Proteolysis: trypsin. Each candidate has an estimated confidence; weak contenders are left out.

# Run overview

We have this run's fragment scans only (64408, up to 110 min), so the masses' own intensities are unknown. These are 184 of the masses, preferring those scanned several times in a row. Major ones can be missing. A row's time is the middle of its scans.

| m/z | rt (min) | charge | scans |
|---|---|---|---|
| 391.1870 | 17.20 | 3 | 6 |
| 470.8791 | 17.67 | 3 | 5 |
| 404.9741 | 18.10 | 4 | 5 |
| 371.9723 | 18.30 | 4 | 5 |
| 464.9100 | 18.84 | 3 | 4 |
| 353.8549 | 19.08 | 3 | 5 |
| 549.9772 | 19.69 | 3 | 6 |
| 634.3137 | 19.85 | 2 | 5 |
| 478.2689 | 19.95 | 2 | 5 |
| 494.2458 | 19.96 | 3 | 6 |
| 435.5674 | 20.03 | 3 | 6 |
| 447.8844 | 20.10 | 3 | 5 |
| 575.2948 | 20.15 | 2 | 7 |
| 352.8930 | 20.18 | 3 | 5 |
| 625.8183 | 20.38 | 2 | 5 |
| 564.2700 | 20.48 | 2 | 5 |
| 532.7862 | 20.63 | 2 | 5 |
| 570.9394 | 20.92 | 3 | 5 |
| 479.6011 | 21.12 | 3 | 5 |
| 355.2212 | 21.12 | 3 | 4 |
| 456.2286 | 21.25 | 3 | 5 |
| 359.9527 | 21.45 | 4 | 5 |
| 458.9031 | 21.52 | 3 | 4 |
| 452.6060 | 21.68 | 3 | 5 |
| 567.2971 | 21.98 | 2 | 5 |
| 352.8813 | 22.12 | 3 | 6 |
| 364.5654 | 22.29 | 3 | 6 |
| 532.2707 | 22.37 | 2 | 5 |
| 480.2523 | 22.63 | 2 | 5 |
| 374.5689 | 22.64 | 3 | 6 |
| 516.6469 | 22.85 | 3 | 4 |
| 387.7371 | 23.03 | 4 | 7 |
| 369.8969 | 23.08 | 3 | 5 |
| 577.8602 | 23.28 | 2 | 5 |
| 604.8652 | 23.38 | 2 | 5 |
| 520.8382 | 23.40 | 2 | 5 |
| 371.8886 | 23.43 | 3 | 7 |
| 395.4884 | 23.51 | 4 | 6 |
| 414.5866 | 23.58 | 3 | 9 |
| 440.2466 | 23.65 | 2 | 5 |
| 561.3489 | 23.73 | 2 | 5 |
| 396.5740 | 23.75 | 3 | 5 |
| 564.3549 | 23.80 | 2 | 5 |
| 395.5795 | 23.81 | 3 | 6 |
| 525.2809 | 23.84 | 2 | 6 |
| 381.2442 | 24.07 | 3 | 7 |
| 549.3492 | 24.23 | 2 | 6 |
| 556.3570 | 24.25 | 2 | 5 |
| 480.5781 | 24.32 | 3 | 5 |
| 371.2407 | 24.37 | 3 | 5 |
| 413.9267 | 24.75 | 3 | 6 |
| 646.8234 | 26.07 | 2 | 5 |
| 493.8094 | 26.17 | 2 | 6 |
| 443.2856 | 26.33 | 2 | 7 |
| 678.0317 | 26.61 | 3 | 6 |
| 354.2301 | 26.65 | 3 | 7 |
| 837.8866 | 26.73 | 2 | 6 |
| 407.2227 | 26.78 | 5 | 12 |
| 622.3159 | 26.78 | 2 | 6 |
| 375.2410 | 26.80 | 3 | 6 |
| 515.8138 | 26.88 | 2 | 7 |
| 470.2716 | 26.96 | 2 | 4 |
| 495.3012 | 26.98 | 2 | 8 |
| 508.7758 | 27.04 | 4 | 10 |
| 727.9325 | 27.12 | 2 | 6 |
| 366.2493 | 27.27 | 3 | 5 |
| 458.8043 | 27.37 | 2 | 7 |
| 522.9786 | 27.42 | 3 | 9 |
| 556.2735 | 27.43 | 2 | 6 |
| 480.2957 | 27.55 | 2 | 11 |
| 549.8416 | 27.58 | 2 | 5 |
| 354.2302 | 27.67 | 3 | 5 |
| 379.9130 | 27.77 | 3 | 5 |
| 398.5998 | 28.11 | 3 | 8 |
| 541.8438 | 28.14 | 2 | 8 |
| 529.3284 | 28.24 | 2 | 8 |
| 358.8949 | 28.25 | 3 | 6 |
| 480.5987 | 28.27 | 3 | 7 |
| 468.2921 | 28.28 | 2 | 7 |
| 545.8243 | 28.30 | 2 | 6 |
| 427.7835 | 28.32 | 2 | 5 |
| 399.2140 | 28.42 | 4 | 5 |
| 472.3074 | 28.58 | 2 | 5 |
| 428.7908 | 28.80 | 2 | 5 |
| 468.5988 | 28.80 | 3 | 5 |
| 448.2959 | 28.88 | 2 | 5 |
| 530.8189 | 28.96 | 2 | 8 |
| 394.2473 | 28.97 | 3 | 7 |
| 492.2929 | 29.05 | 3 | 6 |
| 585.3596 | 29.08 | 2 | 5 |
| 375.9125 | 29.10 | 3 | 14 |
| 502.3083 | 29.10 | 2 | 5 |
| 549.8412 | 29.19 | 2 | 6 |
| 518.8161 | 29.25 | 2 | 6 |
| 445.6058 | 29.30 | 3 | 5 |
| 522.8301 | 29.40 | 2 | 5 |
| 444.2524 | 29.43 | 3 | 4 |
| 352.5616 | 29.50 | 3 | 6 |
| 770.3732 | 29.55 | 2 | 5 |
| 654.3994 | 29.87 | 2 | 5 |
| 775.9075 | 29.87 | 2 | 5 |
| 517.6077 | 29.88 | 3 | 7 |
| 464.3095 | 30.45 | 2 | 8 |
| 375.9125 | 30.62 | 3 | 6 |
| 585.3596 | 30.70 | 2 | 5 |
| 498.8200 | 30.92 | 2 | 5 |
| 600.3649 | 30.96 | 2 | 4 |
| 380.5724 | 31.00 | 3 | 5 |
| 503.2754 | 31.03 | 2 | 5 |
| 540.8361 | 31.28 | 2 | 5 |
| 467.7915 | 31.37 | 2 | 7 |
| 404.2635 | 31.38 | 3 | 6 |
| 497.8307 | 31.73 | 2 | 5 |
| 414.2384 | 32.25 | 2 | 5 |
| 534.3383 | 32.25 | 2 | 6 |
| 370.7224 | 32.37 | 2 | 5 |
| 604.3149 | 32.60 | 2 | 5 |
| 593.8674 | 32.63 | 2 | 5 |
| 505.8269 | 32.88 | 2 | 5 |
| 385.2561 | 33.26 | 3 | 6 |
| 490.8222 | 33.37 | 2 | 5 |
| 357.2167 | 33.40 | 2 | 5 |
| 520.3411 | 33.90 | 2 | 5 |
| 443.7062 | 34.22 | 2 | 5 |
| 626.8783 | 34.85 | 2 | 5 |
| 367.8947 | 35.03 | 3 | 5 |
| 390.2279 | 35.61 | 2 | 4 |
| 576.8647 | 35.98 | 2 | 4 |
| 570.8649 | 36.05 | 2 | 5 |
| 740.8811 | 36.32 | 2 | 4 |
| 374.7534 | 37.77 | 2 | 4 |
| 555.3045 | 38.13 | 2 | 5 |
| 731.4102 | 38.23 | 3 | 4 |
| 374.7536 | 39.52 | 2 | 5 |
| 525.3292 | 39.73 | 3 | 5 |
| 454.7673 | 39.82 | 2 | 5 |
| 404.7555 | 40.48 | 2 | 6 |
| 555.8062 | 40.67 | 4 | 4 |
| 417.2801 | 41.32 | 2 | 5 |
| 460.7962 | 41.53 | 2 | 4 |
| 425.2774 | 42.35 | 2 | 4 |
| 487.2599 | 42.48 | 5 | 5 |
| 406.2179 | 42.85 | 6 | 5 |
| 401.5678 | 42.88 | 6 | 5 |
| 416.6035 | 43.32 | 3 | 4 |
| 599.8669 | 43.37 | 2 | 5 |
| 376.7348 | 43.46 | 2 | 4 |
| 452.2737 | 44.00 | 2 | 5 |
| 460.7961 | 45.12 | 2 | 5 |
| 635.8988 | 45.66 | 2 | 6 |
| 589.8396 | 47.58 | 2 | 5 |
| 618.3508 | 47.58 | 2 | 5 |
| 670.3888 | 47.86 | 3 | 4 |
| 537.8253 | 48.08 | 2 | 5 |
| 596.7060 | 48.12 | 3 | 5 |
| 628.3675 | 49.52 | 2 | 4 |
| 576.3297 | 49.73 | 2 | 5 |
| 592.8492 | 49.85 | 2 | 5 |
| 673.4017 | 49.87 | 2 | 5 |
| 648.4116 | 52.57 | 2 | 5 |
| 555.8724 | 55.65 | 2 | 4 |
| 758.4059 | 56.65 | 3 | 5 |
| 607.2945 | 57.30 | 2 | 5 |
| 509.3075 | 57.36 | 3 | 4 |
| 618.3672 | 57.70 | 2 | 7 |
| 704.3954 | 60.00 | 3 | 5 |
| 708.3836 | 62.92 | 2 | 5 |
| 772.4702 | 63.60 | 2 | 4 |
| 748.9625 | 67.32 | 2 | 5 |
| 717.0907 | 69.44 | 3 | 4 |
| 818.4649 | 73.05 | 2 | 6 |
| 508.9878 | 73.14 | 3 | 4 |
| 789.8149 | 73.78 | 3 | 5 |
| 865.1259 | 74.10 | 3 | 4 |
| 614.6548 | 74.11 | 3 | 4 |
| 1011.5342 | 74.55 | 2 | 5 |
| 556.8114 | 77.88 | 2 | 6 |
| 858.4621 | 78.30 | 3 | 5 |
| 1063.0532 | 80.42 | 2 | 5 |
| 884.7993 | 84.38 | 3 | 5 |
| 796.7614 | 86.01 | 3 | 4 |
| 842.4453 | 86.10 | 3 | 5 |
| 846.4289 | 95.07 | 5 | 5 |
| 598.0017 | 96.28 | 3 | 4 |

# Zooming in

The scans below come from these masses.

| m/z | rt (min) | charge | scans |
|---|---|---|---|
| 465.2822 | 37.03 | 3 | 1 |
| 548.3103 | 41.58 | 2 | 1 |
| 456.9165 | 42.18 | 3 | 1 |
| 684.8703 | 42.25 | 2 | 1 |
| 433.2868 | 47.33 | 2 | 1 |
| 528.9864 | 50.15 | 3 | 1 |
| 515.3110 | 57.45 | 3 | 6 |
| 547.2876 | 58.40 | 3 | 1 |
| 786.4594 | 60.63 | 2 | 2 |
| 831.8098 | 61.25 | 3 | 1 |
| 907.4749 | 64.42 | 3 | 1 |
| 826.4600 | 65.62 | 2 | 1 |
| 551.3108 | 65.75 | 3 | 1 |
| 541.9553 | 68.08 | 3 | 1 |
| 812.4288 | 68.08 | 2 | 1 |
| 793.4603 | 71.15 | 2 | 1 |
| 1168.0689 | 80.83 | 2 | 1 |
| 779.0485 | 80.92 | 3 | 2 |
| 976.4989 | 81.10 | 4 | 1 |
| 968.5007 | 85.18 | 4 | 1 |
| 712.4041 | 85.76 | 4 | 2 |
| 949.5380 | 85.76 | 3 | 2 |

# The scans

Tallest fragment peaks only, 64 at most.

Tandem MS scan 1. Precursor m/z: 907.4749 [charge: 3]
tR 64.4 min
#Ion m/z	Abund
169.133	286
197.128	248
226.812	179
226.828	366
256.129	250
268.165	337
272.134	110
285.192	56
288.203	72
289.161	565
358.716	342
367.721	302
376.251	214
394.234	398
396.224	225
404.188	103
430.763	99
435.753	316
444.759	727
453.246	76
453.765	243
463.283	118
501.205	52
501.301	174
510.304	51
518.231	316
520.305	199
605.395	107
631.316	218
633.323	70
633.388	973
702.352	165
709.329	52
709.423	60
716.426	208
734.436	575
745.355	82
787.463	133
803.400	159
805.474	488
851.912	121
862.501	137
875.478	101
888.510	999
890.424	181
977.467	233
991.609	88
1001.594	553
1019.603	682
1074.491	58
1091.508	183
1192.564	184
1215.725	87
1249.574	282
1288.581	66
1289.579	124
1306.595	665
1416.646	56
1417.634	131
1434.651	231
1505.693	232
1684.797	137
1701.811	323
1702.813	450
ID: [+304.2071]-ASGLTATLPVAQGGTNSSTALNDNR, probability 99%
Assigned peaks: 169.133 is int. PV-28, 197.128 is int. PV, 268.165 is int. PVA, 272.134 is y2-17, 289.161 is y2, 376.251 is b1, 396.224 is int. PVAQ, 404.188 is y3, 453.246 is int. PVAQG, 463.283 is b2, 501.205 is y4-17, 518.231 is y4, 520.305 is b3, 605.395 is a4, 631.316 is y5, 633.388 is b4, 702.352 is y6, 716.426 is b5-18, 734.436 is b5, 787.463 is b6-18, 803.400 is y7, 805.474 is b6, 888.510 is b7-18, 890.424 is y8, 977.467 is y9, 991.609 is a8, 1001.594 is b8-18, 1019.603 is b8, 1091.508 is y10, 1192.564 is y11, 1215.725 is b10, 1249.574 is y12, 1288.581 is y13-18, 1289.579 is y13-17, 1306.595 is y13, 1416.646 is y14-18, 1417.634 is y14-17, 1434.651 is y14, 1505.693 is y15, 1684.797 is y17-17, 1701.811 is y17, 1702.813 is y17+i

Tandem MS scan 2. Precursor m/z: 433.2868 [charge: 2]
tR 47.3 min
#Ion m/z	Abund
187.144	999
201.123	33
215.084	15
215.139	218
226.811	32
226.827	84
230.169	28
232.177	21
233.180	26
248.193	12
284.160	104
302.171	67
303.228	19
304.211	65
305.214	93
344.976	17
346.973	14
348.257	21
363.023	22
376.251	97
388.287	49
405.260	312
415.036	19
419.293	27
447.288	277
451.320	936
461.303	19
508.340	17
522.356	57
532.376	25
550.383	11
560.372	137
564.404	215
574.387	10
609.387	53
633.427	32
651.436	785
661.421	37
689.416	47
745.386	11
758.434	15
ID: no confident match

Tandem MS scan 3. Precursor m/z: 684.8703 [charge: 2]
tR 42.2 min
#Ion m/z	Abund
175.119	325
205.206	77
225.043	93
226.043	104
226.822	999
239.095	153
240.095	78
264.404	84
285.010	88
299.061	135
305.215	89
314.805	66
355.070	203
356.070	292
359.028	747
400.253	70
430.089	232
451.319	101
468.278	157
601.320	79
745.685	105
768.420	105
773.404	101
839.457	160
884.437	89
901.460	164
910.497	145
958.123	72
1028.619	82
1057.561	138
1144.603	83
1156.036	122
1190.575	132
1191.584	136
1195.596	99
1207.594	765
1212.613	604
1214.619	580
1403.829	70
ID: [+304.2071]-YQTAAAFHR, probability 99%
Assigned peaks: 175.119 is y1, 305.215 is cleaved tag, 468.278 is b1, 601.320 is y5, 768.420 is b4, 773.404 is y7, 839.457 is b5, 884.437 is y8-17, 901.460 is y8, 910.497 is b6, 1057.561 is b7

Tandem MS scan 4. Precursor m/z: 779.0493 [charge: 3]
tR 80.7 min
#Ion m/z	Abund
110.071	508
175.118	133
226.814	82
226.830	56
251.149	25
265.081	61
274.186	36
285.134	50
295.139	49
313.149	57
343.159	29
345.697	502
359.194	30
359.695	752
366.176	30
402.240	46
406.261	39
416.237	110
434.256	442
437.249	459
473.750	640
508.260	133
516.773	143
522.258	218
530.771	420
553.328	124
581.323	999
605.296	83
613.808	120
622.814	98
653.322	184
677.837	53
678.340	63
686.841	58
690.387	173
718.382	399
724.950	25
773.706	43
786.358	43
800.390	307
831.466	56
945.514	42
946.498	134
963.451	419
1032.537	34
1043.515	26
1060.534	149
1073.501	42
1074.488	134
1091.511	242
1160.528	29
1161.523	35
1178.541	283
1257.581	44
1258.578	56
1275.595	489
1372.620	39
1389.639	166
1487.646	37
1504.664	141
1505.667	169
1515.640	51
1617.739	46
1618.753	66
ID: [+304.2071]-EFHLDNPSQYFTDYVR, probability 99%
Assigned peaks: 110.071 is Imm-H, 175.118 is y1, 251.149 is int. HL, 274.186 is y2, 285.134 is int. FH, 295.139 is int. PSQ-18, 313.149 is int. PSQ, 343.159 is int. LDN, 359.695 is b3^2, 366.176 is int. HLD, 406.261 is a1, 416.237 is b4^2, 434.256 is b1, 437.249 is y3, 473.750 is b5^2, 522.258 is b6-17^2, 530.771 is b6^2, 553.328 is a2, 581.323 is b2, 613.808 is b8-18^2, 622.814 is b8^2, 653.322 is y5, 677.837 is b9-18^2, 678.340 is b9-18^2+i, 686.841 is b9^2, 690.387 is a3, 718.382 is b3, 800.390 is y6, 831.466 is b4, 946.498 is b5, 963.451 is y7, 1032.537 is a6, 1043.515 is b6-17, 1060.534 is b6, 1073.501 is y8-18, 1074.488 is y8-17, 1091.511 is y8, 1160.528 is y9-18, 1161.523 is y9-17, 1178.541 is y9, 1257.581 is y10-18, 1258.578 is y10-17, 1275.595 is y10, 1372.620 is y11-17, 1389.639 is y11, 1487.646 is y12-17, 1504.664 is y12, 1505.667 is y12+i, 1617.739 is y13, 1618.753 is y13+i

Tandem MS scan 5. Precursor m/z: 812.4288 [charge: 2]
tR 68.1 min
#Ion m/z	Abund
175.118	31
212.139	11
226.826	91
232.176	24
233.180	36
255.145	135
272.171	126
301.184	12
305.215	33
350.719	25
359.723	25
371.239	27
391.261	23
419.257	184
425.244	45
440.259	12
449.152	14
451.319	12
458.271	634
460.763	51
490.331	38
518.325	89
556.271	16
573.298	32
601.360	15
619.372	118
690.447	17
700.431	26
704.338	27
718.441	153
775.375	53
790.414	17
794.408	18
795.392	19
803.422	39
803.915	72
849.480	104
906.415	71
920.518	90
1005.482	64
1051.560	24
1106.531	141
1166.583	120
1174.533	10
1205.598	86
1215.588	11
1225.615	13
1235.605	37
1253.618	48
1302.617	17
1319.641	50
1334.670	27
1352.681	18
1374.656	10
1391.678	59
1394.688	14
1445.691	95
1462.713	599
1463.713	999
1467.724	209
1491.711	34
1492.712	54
ID: [+304.2071]-NVTVMAMDSVPR, probability 99%
Assigned peaks: 175.118 is y1, 255.145 is y2-17, 272.171 is y2, 305.215 is cleaved tag, 371.239 is y3, 391.261 is a1, 419.257 is b1, 440.259 is y4-18, 449.152 is int. MAMD, 458.271 is y4, 490.331 is a2, 518.325 is b2, 556.271 is y5-17, 573.298 is y5, 601.360 is b3-18, 619.372 is b3, 690.447 is a4, 700.431 is b4-18, 704.338 is y6, 718.441 is b4, 775.375 is y7, 803.422 is precursor-18^2, 803.915 is precursor-17^2, 849.480 is b5, 906.415 is y8, 920.518 is b6, 1005.482 is y9, 1051.560 is b7, 1106.531 is y10, 1166.583 is b8, 1205.598 is y11, 1225.615 is a9, 1235.605 is b9-18, 1253.618 is b9, 1334.670 is b10-18, 1352.681 is b10

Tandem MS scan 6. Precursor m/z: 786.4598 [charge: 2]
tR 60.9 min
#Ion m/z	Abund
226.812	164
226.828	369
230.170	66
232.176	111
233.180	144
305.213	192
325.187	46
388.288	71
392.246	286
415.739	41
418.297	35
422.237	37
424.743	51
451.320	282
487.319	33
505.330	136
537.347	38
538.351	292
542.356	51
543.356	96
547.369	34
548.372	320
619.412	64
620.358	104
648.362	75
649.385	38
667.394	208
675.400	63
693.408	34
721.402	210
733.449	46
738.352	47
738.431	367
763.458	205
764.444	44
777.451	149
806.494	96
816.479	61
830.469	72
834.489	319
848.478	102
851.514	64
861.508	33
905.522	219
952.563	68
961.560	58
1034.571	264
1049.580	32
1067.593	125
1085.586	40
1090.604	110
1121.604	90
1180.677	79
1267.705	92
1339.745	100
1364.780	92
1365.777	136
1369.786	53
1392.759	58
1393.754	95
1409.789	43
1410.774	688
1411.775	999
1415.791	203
ID: [+304.2071]-SIS[+27.9949]TIAESK[+304.2071], probability 90%
Assigned peaks: 305.213 is cleaved tag, 392.246 is b1, 451.320 is y1, 487.319 is b2-18, 505.330 is b2, 538.351 is y2, 620.358 is b3, 649.385 is y3-18, 667.394 is y3, 693.408 is a4, 721.402 is b4, 738.431 is y4, 777.451 is precursor-18^2, 806.494 is a5, 816.479 is b5-18, 834.489 is b5, 851.514 is y5, 905.522 is b6, 952.563 is y6, 1034.571 is b7, 1049.580 is y7-18, 1067.593 is y7, 1121.604 is b8, 1180.677 is y8

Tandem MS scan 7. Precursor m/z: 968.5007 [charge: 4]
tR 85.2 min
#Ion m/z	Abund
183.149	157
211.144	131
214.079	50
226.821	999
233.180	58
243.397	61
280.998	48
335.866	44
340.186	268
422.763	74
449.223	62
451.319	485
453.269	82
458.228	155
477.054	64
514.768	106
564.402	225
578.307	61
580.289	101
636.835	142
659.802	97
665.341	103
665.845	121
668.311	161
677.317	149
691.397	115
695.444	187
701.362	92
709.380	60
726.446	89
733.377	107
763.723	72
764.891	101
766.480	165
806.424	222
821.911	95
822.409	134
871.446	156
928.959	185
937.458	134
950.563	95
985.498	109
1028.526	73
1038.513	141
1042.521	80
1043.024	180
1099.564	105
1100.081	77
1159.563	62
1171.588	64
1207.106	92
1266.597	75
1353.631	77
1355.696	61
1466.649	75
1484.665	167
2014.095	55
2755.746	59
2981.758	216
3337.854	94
ID: [+304.2071]-EAEGSHIMLGAQNVDLNLSGAFTGETSAAMLK[+304.2071], probability 90%
Assigned peaks: 449.223 is b6-18^2, 451.319 is y1, 458.228 is b6^2, 514.768 is b7^2, 564.402 is y2, 580.289 is b8^2, 636.835 is b9^2, 665.341 is b10^2, 665.845 is b10^2+i, 695.444 is y3, 764.891 is b12^2, 766.480 is y4, 821.911 is b13^2, 822.409 is b13^2+i, 871.446 is b14^2, 928.959 is b15^2, 985.498 is b16^2, 1028.526 is b7, 1042.521 is b17^2, 1043.024 is b17^2+i, 1159.563 is b8

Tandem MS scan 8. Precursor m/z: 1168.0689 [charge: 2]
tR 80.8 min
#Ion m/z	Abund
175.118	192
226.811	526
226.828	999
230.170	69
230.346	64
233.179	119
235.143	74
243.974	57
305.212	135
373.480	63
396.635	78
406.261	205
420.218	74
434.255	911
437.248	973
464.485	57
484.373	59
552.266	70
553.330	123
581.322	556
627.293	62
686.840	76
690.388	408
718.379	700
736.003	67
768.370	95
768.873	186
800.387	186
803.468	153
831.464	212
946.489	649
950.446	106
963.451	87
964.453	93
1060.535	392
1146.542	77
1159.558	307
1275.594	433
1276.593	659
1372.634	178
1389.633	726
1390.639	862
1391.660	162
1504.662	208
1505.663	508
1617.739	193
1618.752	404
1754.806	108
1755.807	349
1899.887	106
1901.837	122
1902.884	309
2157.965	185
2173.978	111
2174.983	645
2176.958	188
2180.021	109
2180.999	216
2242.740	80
Same neutral mass as scan 4, in a different charge state and at about the same time. Shared peaks include that scan's y1, y3, y6, y7, y10, y11, y12 and y13.
ID: [+304.2071]-EFHLDNPSQYFTDYVR, probability 99%
Assigned peaks: 175.118 is y1, 305.212 is cleaved tag, 406.261 is a1, 420.218 is y3-17, 434.255 is b1, 437.248 is y3, 553.330 is a2, 581.322 is b2, 686.840 is b9^2, 690.388 is a3, 718.379 is b3, 768.370 is b10^2, 800.387 is y6, 803.468 is a4, 831.464 is b4, 946.489 is b5, 963.451 is y7, 964.453 is y7+i, 1060.535 is b6, 1159.558 is precursor-17^2, 1275.594 is y10, 1276.593 is y10+i, 1389.633 is y11, 1390.639 is y11+i, 1504.662 is y12, 1617.739 is y13, 1754.806 is y14

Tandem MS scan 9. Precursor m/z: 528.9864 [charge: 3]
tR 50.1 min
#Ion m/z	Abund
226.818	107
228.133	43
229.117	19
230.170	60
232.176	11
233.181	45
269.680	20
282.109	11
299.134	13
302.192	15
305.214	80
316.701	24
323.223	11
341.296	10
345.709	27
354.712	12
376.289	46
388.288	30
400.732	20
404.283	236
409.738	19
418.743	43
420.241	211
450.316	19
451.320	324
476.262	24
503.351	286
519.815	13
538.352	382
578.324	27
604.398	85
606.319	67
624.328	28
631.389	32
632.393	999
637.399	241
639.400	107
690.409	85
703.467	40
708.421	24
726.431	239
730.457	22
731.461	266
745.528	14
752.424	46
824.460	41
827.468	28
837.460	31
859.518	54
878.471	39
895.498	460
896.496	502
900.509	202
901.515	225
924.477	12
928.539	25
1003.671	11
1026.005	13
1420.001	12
ID: [+304.2071]-VVEVQSTSK[+304.2071], probability 99%
Assigned peaks: 228.133 is int. VQ, 229.117 is int. VE, 269.680 is y2^2, 305.214 is cleaved tag, 354.712 is y4-18^2, 376.289 is a1, 404.283 is b1, 418.743 is y5-18^2, 451.320 is y1, 503.351 is b2, 538.352 is y2, 604.398 is a3, 632.393 is b3, 639.400 is y3, 703.467 is a4, 708.421 is y4-18, 726.431 is y4, 731.461 is b4, 837.460 is y5-17, 859.518 is b5, 928.539 is b6-18

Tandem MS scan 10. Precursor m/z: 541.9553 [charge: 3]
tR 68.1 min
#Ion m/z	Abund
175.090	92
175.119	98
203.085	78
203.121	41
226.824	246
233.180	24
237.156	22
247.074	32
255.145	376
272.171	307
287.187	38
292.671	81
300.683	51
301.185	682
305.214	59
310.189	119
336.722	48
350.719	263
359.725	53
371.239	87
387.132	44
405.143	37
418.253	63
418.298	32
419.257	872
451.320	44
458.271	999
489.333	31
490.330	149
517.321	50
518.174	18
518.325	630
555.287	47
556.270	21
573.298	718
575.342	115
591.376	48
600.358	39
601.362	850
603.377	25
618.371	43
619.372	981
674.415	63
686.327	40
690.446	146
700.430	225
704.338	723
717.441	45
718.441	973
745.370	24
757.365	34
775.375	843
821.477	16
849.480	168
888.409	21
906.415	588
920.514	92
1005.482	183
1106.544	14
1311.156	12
The same neutral mass as scan 5, in a different charge state and at about the same time. The peaks in common include scan 5's y2, y3, y4, y5, y6, y7, y8 and y9.
ID: [+304.2071]-NVTVMAMDSVPR, probability 99%
Assigned peaks: 175.090 is int. MA-28, 175.119 is y1, 203.085 is int. MA, 247.074 is int. MD, 255.145 is y2-17, 272.171 is y2, 305.214 is cleaved tag, 371.239 is y3, 405.143 is int. AMDS, 419.257 is b1, 458.271 is y4, 490.330 is a2, 518.325 is b2, 555.287 is y5-18, 556.270 is y5-17, 573.298 is y5, 591.376 is a3, 601.362 is b3-18, 619.372 is b3, 686.327 is y6-18, 690.446 is a4, 700.430 is b4-18, 704.338 is y6, 718.441 is b4, 757.365 is y7-18, 775.375 is y7, 849.480 is b5, 888.409 is y8-18, 906.415 is y8, 920.514 is b6, 1005.482 is y9

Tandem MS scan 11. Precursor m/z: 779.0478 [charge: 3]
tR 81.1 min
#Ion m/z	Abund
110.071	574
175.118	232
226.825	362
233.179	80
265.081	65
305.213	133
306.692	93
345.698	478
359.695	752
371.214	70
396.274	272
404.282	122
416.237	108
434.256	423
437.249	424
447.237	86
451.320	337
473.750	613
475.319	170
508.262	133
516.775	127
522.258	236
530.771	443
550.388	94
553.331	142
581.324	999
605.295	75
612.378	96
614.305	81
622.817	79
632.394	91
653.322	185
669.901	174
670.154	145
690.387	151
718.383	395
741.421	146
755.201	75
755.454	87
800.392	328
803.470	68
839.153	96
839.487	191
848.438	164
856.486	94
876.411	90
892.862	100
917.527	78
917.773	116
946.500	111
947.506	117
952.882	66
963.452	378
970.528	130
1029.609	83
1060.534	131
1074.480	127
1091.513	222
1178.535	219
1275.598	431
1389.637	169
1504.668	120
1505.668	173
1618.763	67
Same neutral mass as scan 8, at another charge and at about the same time. Shared peaks include that scan's b6, y1, y3, y6, y7, y10, y11 and y12.
ID: [+304.2071]-EFHLDNPSQYFTDYVR, probability 99%
Assigned peaks: 110.071 is Imm-H, 175.118 is y1, 305.213 is cleaved tag, 359.695 is b3^2, 416.237 is b4^2, 434.256 is b1, 437.249 is y3, 473.750 is b5^2, 522.258 is b6-17^2, 530.771 is b6^2, 553.331 is a2, 581.324 is b2, 614.305 is b8-17^2, 622.817 is b8^2, 653.322 is y5, 690.387 is a3, 718.383 is b3, 800.392 is y6, 946.500 is b5, 963.452 is y7, 1060.534 is b6, 1074.480 is y8-17, 1091.513 is y8, 1178.535 is y9, 1275.598 is y10, 1389.637 is y11, 1504.668 is y12, 1505.668 is y12+i
Likely interfering peptide: [+304.2071]-ATQAGDVFSWNGPVVEVTR [z=3] - 848.438 is b6, 856.486 is y8, 947.506 is b7, 970.528 is y9

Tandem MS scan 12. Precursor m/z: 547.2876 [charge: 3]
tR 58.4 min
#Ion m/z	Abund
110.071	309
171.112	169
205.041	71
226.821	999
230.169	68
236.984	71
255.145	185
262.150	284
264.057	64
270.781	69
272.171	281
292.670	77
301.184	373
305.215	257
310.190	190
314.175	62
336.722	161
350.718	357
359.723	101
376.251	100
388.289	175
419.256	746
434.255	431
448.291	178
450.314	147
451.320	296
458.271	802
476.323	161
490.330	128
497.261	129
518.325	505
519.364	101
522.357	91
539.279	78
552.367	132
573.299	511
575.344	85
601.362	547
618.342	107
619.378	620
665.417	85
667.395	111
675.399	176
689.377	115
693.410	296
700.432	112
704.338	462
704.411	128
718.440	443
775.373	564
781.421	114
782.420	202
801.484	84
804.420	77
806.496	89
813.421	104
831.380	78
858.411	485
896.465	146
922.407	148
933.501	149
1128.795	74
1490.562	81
Relative to scan 10, this peptide measures about 16.00 Da heavier. Shared peaks include scan 10's b2, b3, b4, y2, y4, y5, y6 and y7. Shifted by that mass: that scan's y8 to 922.407.
ID: [+304.2071]-NVTVM[+15.9949]AMDSVPR, probability 99%
Assigned peaks: 255.145 is y2-17, 272.171 is y2, 305.215 is cleaved tag, 419.256 is b1, 458.271 is y4, 490.330 is a2, 518.325 is b2, 573.299 is y5, 601.362 is b3-18, 619.378 is b3, 700.432 is b4-18, 704.338 is y6, 718.440 is b4, 775.373 is y7, 858.411 is y8-64, 922.407 is y8

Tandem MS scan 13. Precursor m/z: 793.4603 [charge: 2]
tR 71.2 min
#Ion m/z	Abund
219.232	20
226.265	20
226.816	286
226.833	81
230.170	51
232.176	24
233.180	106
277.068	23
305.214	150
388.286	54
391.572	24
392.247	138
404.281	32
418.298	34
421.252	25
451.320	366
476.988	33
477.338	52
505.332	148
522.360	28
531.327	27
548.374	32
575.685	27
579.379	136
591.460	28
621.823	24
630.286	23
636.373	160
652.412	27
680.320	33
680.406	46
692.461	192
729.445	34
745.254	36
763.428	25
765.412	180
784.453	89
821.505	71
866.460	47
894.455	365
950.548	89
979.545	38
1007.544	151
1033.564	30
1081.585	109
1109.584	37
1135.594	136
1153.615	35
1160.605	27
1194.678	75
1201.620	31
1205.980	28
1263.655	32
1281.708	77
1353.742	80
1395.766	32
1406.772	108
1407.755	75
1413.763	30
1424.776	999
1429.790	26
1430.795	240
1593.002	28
ID: [+304.2071]-SLMEELQK[+304.2071], probability 99%
Assigned peaks: 305.214 is cleaved tag, 392.247 is b1, 451.320 is y1, 477.338 is a2, 505.332 is b2, 579.379 is y2, 636.373 is b3, 692.461 is y3, 765.412 is b4, 784.453 is precursor-18^2, 821.505 is y4, 866.460 is a5, 894.455 is b5, 950.548 is y5, 979.545 is a6, 1007.544 is b6, 1081.585 is y6, 1135.594 is b7, 1194.678 is y7

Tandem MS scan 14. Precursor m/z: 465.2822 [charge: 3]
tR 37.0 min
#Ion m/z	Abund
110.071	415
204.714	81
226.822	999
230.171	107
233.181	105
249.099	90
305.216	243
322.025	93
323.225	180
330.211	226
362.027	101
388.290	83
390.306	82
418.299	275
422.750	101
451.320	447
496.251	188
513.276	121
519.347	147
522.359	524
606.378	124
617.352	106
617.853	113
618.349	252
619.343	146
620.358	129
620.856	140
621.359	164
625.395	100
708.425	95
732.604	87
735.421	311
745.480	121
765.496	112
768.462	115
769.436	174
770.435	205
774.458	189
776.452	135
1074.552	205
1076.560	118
ID: [+304.2071]-ITSEHAK[+304.2071], probability 99%
Assigned peaks: 110.071 is Imm-H, 305.216 is cleaved tag, 330.211 is y3^2, 390.306 is a1, 418.299 is b1, 451.320 is y1, 519.347 is b2, 522.359 is y2, 606.378 is b3, 735.421 is b4

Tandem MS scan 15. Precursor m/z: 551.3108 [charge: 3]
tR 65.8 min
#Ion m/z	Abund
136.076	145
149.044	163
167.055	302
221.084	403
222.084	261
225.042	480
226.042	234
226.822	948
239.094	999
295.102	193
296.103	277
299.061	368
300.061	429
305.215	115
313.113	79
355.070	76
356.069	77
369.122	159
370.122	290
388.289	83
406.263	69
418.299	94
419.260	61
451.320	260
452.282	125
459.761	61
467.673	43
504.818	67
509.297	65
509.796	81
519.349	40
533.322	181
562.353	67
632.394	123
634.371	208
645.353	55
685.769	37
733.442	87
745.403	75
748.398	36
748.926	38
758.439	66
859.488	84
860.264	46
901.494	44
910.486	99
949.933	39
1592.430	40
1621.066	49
ID: [+304.2071]-LDVYDYQK[+304.2071], probability 90%
Assigned peaks: 136.076 is Imm-Y, 305.215 is cleaved tag, 418.299 is b1, 451.320 is y1, 533.322 is b2, 562.353 is y2-17, 632.394 is b3, 910.486 is b5

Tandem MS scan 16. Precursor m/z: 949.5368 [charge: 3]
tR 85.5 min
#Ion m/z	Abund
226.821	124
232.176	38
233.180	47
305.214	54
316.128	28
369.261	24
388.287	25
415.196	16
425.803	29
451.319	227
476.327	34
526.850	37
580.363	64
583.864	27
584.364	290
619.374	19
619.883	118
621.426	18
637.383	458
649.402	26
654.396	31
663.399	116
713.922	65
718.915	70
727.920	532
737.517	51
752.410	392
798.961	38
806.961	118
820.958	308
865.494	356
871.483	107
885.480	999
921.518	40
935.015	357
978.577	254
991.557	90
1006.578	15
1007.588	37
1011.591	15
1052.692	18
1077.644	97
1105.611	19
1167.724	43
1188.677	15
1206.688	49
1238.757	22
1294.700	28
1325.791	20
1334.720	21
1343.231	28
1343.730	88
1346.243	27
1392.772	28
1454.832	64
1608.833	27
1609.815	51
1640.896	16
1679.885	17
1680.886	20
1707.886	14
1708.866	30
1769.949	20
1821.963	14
ID: [+304.2071]-K[+304.2071]LTTDASEWEVLLDGEK[+304.2071], probability 99%
Assigned peaks: 305.214 is cleaved tag, 316.128 is int. EW, 369.261 is b1^2, 415.196 is int. WEV, 425.803 is b2^2, 451.319 is y1, 476.327 is b3^2, 526.850 is b4^2, 580.363 is y2, 584.364 is b5^2, 619.374 is y3-18, 619.883 is b6^2, 637.383 is y3, 654.396 is b7-18^2, 663.399 is b7^2, 718.915 is b8-18^2, 727.920 is b8^2, 737.517 is b1, 752.410 is y4, 820.958 is b9^2, 865.494 is y5, 885.480 is b10^2, 935.015 is b11^2, 978.577 is y6, 991.557 is b12^2, 1052.692 is b4, 1077.644 is y7, 1105.611 is b14^2, 1167.724 is b5, 1188.677 is y8-18, 1206.688 is y8, 1238.757 is b6, 1325.791 is b7, 1392.772 is y9, 1454.832 is b8, 1608.833 is y11, 1679.885 is y12, 1680.886 is y12+i, 1769.949 is b10

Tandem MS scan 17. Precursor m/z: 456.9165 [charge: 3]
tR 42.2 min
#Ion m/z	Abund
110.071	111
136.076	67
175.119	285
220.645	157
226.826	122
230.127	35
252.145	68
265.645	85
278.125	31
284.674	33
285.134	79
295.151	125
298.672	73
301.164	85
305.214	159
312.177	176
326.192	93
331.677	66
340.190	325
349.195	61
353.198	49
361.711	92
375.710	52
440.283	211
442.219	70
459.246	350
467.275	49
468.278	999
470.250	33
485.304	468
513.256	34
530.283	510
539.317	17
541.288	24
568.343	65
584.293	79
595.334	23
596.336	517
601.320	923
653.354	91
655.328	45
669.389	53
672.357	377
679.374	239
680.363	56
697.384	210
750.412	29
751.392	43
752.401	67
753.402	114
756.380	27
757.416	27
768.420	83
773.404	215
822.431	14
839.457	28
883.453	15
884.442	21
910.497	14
Same neutral mass as scan 3, in a different charge state and at about the same time. Shared peaks include that scan's b1, b4, b5, b6, y1, y5 and y7.
ID: [+304.2071]-YQTAAAFHR, probability 99%
Assigned peaks: 110.071 is Imm-H, 136.076 is Imm-Y, 175.119 is y1, 230.127 is y3^2, 265.645 is y4^2, 285.134 is int. FH, 295.151 is y2-17, 301.164 is y5^2, 305.214 is cleaved tag, 312.177 is y2, 440.283 is a1, 442.219 is y3-17, 459.246 is y3, 468.278 is b1, 513.256 is y4-17, 530.283 is y4, 568.343 is a2, 584.293 is y5-17, 596.336 is b2, 601.320 is y5, 655.328 is y6-17, 669.389 is a3, 672.357 is y6, 679.374 is b3-18, 680.363 is b3-17, 697.384 is b3, 750.412 is b4-18, 751.392 is b4-17, 756.380 is y7-17, 768.420 is b4, 773.404 is y7, 822.431 is b5-17, 839.457 is b5, 883.453 is y8-18, 884.442 is y8-17, 910.497 is b6

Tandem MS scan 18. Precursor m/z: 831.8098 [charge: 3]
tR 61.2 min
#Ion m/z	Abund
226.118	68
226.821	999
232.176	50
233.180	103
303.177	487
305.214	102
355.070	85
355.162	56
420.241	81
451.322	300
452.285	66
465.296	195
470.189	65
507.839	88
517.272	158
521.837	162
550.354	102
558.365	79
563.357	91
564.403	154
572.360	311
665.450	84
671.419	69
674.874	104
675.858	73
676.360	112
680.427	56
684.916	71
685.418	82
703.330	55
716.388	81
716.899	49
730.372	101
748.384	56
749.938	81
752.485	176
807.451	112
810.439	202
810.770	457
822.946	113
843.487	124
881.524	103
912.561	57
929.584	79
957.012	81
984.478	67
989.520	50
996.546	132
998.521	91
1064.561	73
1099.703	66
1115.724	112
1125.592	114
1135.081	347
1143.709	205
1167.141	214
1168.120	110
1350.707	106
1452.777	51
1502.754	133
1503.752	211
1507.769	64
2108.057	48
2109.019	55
ID: [+304.2071]-RQVIQLTPQEDESTLK[+304.2071], probability 99%
Assigned peaks: 305.214 is cleaved tag, 355.162 is int. PQE, 451.322 is y1, 465.296 is b5^2, 470.189 is int. PQED, 521.837 is b6^2, 563.357 is b7-18^2, 564.403 is y2, 572.360 is b7^2, 665.450 is y3, 671.419 is b3-17, 675.858 is y9^2, 676.360 is y9^2+i, 684.916 is b9^2, 685.418 is b9^2+i, 752.485 is y4, 881.524 is y5, 912.561 is b5-17, 929.584 is b5, 996.546 is y6, 1115.724 is a7, 1125.592 is y7, 1143.709 is b7, 1350.707 is y9

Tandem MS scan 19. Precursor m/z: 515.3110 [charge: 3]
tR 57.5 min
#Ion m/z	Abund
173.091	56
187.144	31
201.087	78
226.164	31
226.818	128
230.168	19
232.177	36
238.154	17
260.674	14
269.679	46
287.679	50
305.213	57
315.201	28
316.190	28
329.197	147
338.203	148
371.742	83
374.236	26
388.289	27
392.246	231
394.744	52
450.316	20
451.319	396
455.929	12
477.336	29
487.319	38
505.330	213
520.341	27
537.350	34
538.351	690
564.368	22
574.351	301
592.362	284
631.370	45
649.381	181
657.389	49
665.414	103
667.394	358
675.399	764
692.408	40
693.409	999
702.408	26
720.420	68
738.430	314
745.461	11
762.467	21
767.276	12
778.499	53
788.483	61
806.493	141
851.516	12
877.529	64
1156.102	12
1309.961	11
Relative to scan 6, the neutral mass is about 27.99 Da lighter. The peaks in common include scan 6's b1, b2, y1, y2, y3, y4 and y5. Shifted by that mass: that scan's b3 to 592.362, b4 to 693.409, b5 to 806.493, b6 to 877.529.
ID: [+304.2071]-SISTIAESK[+304.2071], probability 99%
Assigned peaks: 173.091 is int. AE-28, 201.087 is int. AE, 226.164 is y1^2, 260.674 is y2-18^2, 269.679 is y2^2, 305.213 is cleaved tag, 392.246 is b1, 451.319 is y1, 477.336 is a2, 487.319 is b2-18, 505.330 is b2, 520.341 is y2-18, 538.351 is y2, 564.368 is a3, 574.351 is b3-18, 592.362 is b3, 649.381 is y3-18, 665.414 is a4, 667.394 is y3, 675.399 is b4-18, 693.409 is b4, 720.420 is y4-18, 738.430 is y4, 778.499 is a5, 788.483 is b5-18, 806.493 is b5, 851.516 is y5, 877.529 is b6

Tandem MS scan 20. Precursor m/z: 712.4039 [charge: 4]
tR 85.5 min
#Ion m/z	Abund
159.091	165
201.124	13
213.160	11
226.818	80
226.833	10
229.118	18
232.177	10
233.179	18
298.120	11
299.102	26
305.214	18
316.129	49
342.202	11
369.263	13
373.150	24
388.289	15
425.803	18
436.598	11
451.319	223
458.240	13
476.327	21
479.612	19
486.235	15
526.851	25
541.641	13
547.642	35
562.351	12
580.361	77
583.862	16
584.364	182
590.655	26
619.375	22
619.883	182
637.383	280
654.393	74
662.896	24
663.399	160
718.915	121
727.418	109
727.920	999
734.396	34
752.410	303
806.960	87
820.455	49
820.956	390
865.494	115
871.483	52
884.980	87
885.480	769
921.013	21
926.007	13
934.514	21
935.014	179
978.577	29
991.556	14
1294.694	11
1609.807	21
The same neutral mass as scan 16, at another charge and at about the same time. The peaks in common include that scan's b11^2, b12^2, y1, y2, y3, y4, y5 and y6.
ID: [+304.2071]-K[+304.2071]LTTDASEWEVLLDGEK[+304.2071], probability 99%
Assigned peaks: 159.091 is Imm-W, 201.124 is int. EV-28, 213.160 is int. VL, 229.118 is int. EV, 298.120 is int. EW-18, 305.214 is cleaved tag, 316.129 is int. EW, 342.202 is int. EVL, 369.263 is b1^2, 425.803 is b2^2, 451.319 is y1, 476.327 is b3^2, 526.851 is b4^2, 562.351 is y2-18, 580.361 is y2, 584.364 is b5^2, 619.375 is y3-18, 619.883 is b6^2, 637.383 is y3, 654.393 is b7-18^2, 663.399 is b7^2, 718.915 is b8-18^2, 727.920 is b8^2, 734.396 is y4-18, 752.410 is y4, 820.956 is b9^2, 865.494 is y5, 885.480 is b10^2, 926.007 is b11-18^2, 935.014 is b11^2, 978.577 is y6, 991.556 is b12^2

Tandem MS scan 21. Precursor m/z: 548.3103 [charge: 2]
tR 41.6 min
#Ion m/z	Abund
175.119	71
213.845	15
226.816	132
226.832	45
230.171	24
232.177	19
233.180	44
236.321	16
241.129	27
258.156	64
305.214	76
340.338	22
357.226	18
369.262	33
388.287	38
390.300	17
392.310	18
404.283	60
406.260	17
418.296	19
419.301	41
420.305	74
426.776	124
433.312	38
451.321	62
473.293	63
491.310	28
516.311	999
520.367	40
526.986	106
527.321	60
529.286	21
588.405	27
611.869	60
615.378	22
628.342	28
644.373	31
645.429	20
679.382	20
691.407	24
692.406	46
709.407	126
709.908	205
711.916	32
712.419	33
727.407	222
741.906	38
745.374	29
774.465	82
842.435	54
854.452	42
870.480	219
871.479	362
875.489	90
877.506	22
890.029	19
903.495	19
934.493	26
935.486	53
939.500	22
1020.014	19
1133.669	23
ID: [+304.2071]-VLAGEM[+15.9949]R, probability 90%
Assigned peaks: 175.119 is y1, 258.156 is y2-64, 305.214 is cleaved tag, 404.283 is b1, 516.311 is precursor-64^2, 588.405 is b3, 628.342 is y6-64, 645.429 is b4, 774.465 is b5, 903.495 is b6-18

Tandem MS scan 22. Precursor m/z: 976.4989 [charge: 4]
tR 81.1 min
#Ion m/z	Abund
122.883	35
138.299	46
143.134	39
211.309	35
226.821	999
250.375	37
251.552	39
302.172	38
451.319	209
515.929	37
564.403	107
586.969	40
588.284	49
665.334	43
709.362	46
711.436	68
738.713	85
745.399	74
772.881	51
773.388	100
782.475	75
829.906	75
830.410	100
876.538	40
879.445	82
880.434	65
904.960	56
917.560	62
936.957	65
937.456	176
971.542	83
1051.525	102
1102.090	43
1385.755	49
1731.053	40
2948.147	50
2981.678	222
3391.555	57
ID: [+304.2071]-EAEGSHIM[+15.9949]LGAQNVDLNLSGAFTGETSAAM[+15.9949]LK[+304.2071], probability 90%
Assigned peaks: 451.319 is y1, 564.403 is y2, 588.284 is b8^2, 711.436 is y3, 772.881 is b12^2, 782.475 is y4, 829.906 is b13^2, 830.410 is b13^2+i, 879.445 is b14^2, 936.957 is b15^2

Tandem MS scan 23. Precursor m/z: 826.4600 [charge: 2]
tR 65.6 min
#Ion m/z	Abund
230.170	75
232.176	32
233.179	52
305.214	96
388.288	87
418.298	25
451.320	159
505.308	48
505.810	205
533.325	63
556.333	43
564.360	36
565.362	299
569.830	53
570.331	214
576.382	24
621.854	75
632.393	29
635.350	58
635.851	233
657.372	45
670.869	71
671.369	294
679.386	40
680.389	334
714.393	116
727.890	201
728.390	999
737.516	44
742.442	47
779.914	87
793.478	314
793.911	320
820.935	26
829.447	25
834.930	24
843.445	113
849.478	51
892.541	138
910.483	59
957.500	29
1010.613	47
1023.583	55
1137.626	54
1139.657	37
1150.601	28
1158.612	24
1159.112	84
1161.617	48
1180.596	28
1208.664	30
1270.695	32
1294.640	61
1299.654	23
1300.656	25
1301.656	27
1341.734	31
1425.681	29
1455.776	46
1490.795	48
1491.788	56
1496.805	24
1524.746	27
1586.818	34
Same neutral mass as scan 15, at another charge and at about the same time. Recurring here: that scan's b1, b2, b3, b5 and y1.
ID: [+304.2071]-LDVYDYQK[+304.2071], probability 90%
Assigned peaks: 305.214 is cleaved tag, 418.298 is b1, 451.320 is y1, 533.325 is b2, 632.393 is b3, 742.442 is y3, 910.483 is b5
Likely interfering peptide: [+304.2071]-K[+304.2071]GTDEMANMVIDNK[+304.2071] [z=3] - 565.362 is y2, 680.389 is y3, 793.478 is y4, 892.541 is y5, 1010.613 is b4, 1023.583 is y6, 1137.626 is y7, 1139.657 is b5, 1208.664 is y8, 1270.695 is b6, 1341.734 is b7, 1455.776 is b8, 1586.818 is b9

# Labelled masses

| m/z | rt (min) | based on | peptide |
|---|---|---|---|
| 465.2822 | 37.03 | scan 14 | [+304.2071]-ITSEHAK[+304.2071] |
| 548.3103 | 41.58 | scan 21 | [+304.2071]-VLAGEM[+15.9949]R |
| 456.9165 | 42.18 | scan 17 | [+304.2071]-YQTAAAFHR |
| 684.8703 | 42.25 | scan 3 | [+304.2071]-YQTAAAFHR |
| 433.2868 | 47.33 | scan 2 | unknown |
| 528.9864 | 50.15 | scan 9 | [+304.2071]-VVEVQSTSK[+304.2071] |
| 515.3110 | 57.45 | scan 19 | [+304.2071]-SISTIAESK[+304.2071] |
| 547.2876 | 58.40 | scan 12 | [+304.2071]-NVTVM[+15.9949]AMDSVPR |
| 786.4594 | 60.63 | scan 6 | [+304.2071]-SIS[+27.9949]TIAESK[+304.2071] |
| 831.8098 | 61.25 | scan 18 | [+304.2071]-RQVIQLTPQEDESTLK[+304.2071] |
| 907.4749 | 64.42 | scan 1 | [+304.2071]-ASGLTATLPVAQGGTNSSTALNDNR |
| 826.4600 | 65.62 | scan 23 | [+304.2071]-LDVYDYQK[+304.2071] |
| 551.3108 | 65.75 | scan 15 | [+304.2071]-LDVYDYQK[+304.2071] |
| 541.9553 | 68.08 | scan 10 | [+304.2071]-NVTVMAMDSVPR |
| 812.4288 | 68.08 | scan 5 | [+304.2071]-NVTVMAMDSVPR |
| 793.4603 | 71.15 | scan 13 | [+304.2071]-SLMEELQK[+304.2071] |
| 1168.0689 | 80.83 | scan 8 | [+304.2071]-EFHLDNPSQYFTDYVR |
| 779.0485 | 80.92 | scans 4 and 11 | [+304.2071]-EFHLDNPSQYFTDYVR |
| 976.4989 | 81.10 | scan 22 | [+304.2071]-EAEGSHIM[+15.9949]LGAQNVDLNLSGAFTGETSAAM[+15.9949]LK[+304.2071] |
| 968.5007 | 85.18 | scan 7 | [+304.2071]-EAEGSHIMLGAQNVDLNLSGAFTGETSAAMLK[+304.2071] |
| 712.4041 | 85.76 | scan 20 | [+304.2071]-K[+304.2071]LTTDASEWEVLLDGEK[+304.2071] |
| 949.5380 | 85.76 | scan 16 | [+304.2071]-K[+304.2071]LTTDASEWEVLLDGEK[+304.2071] |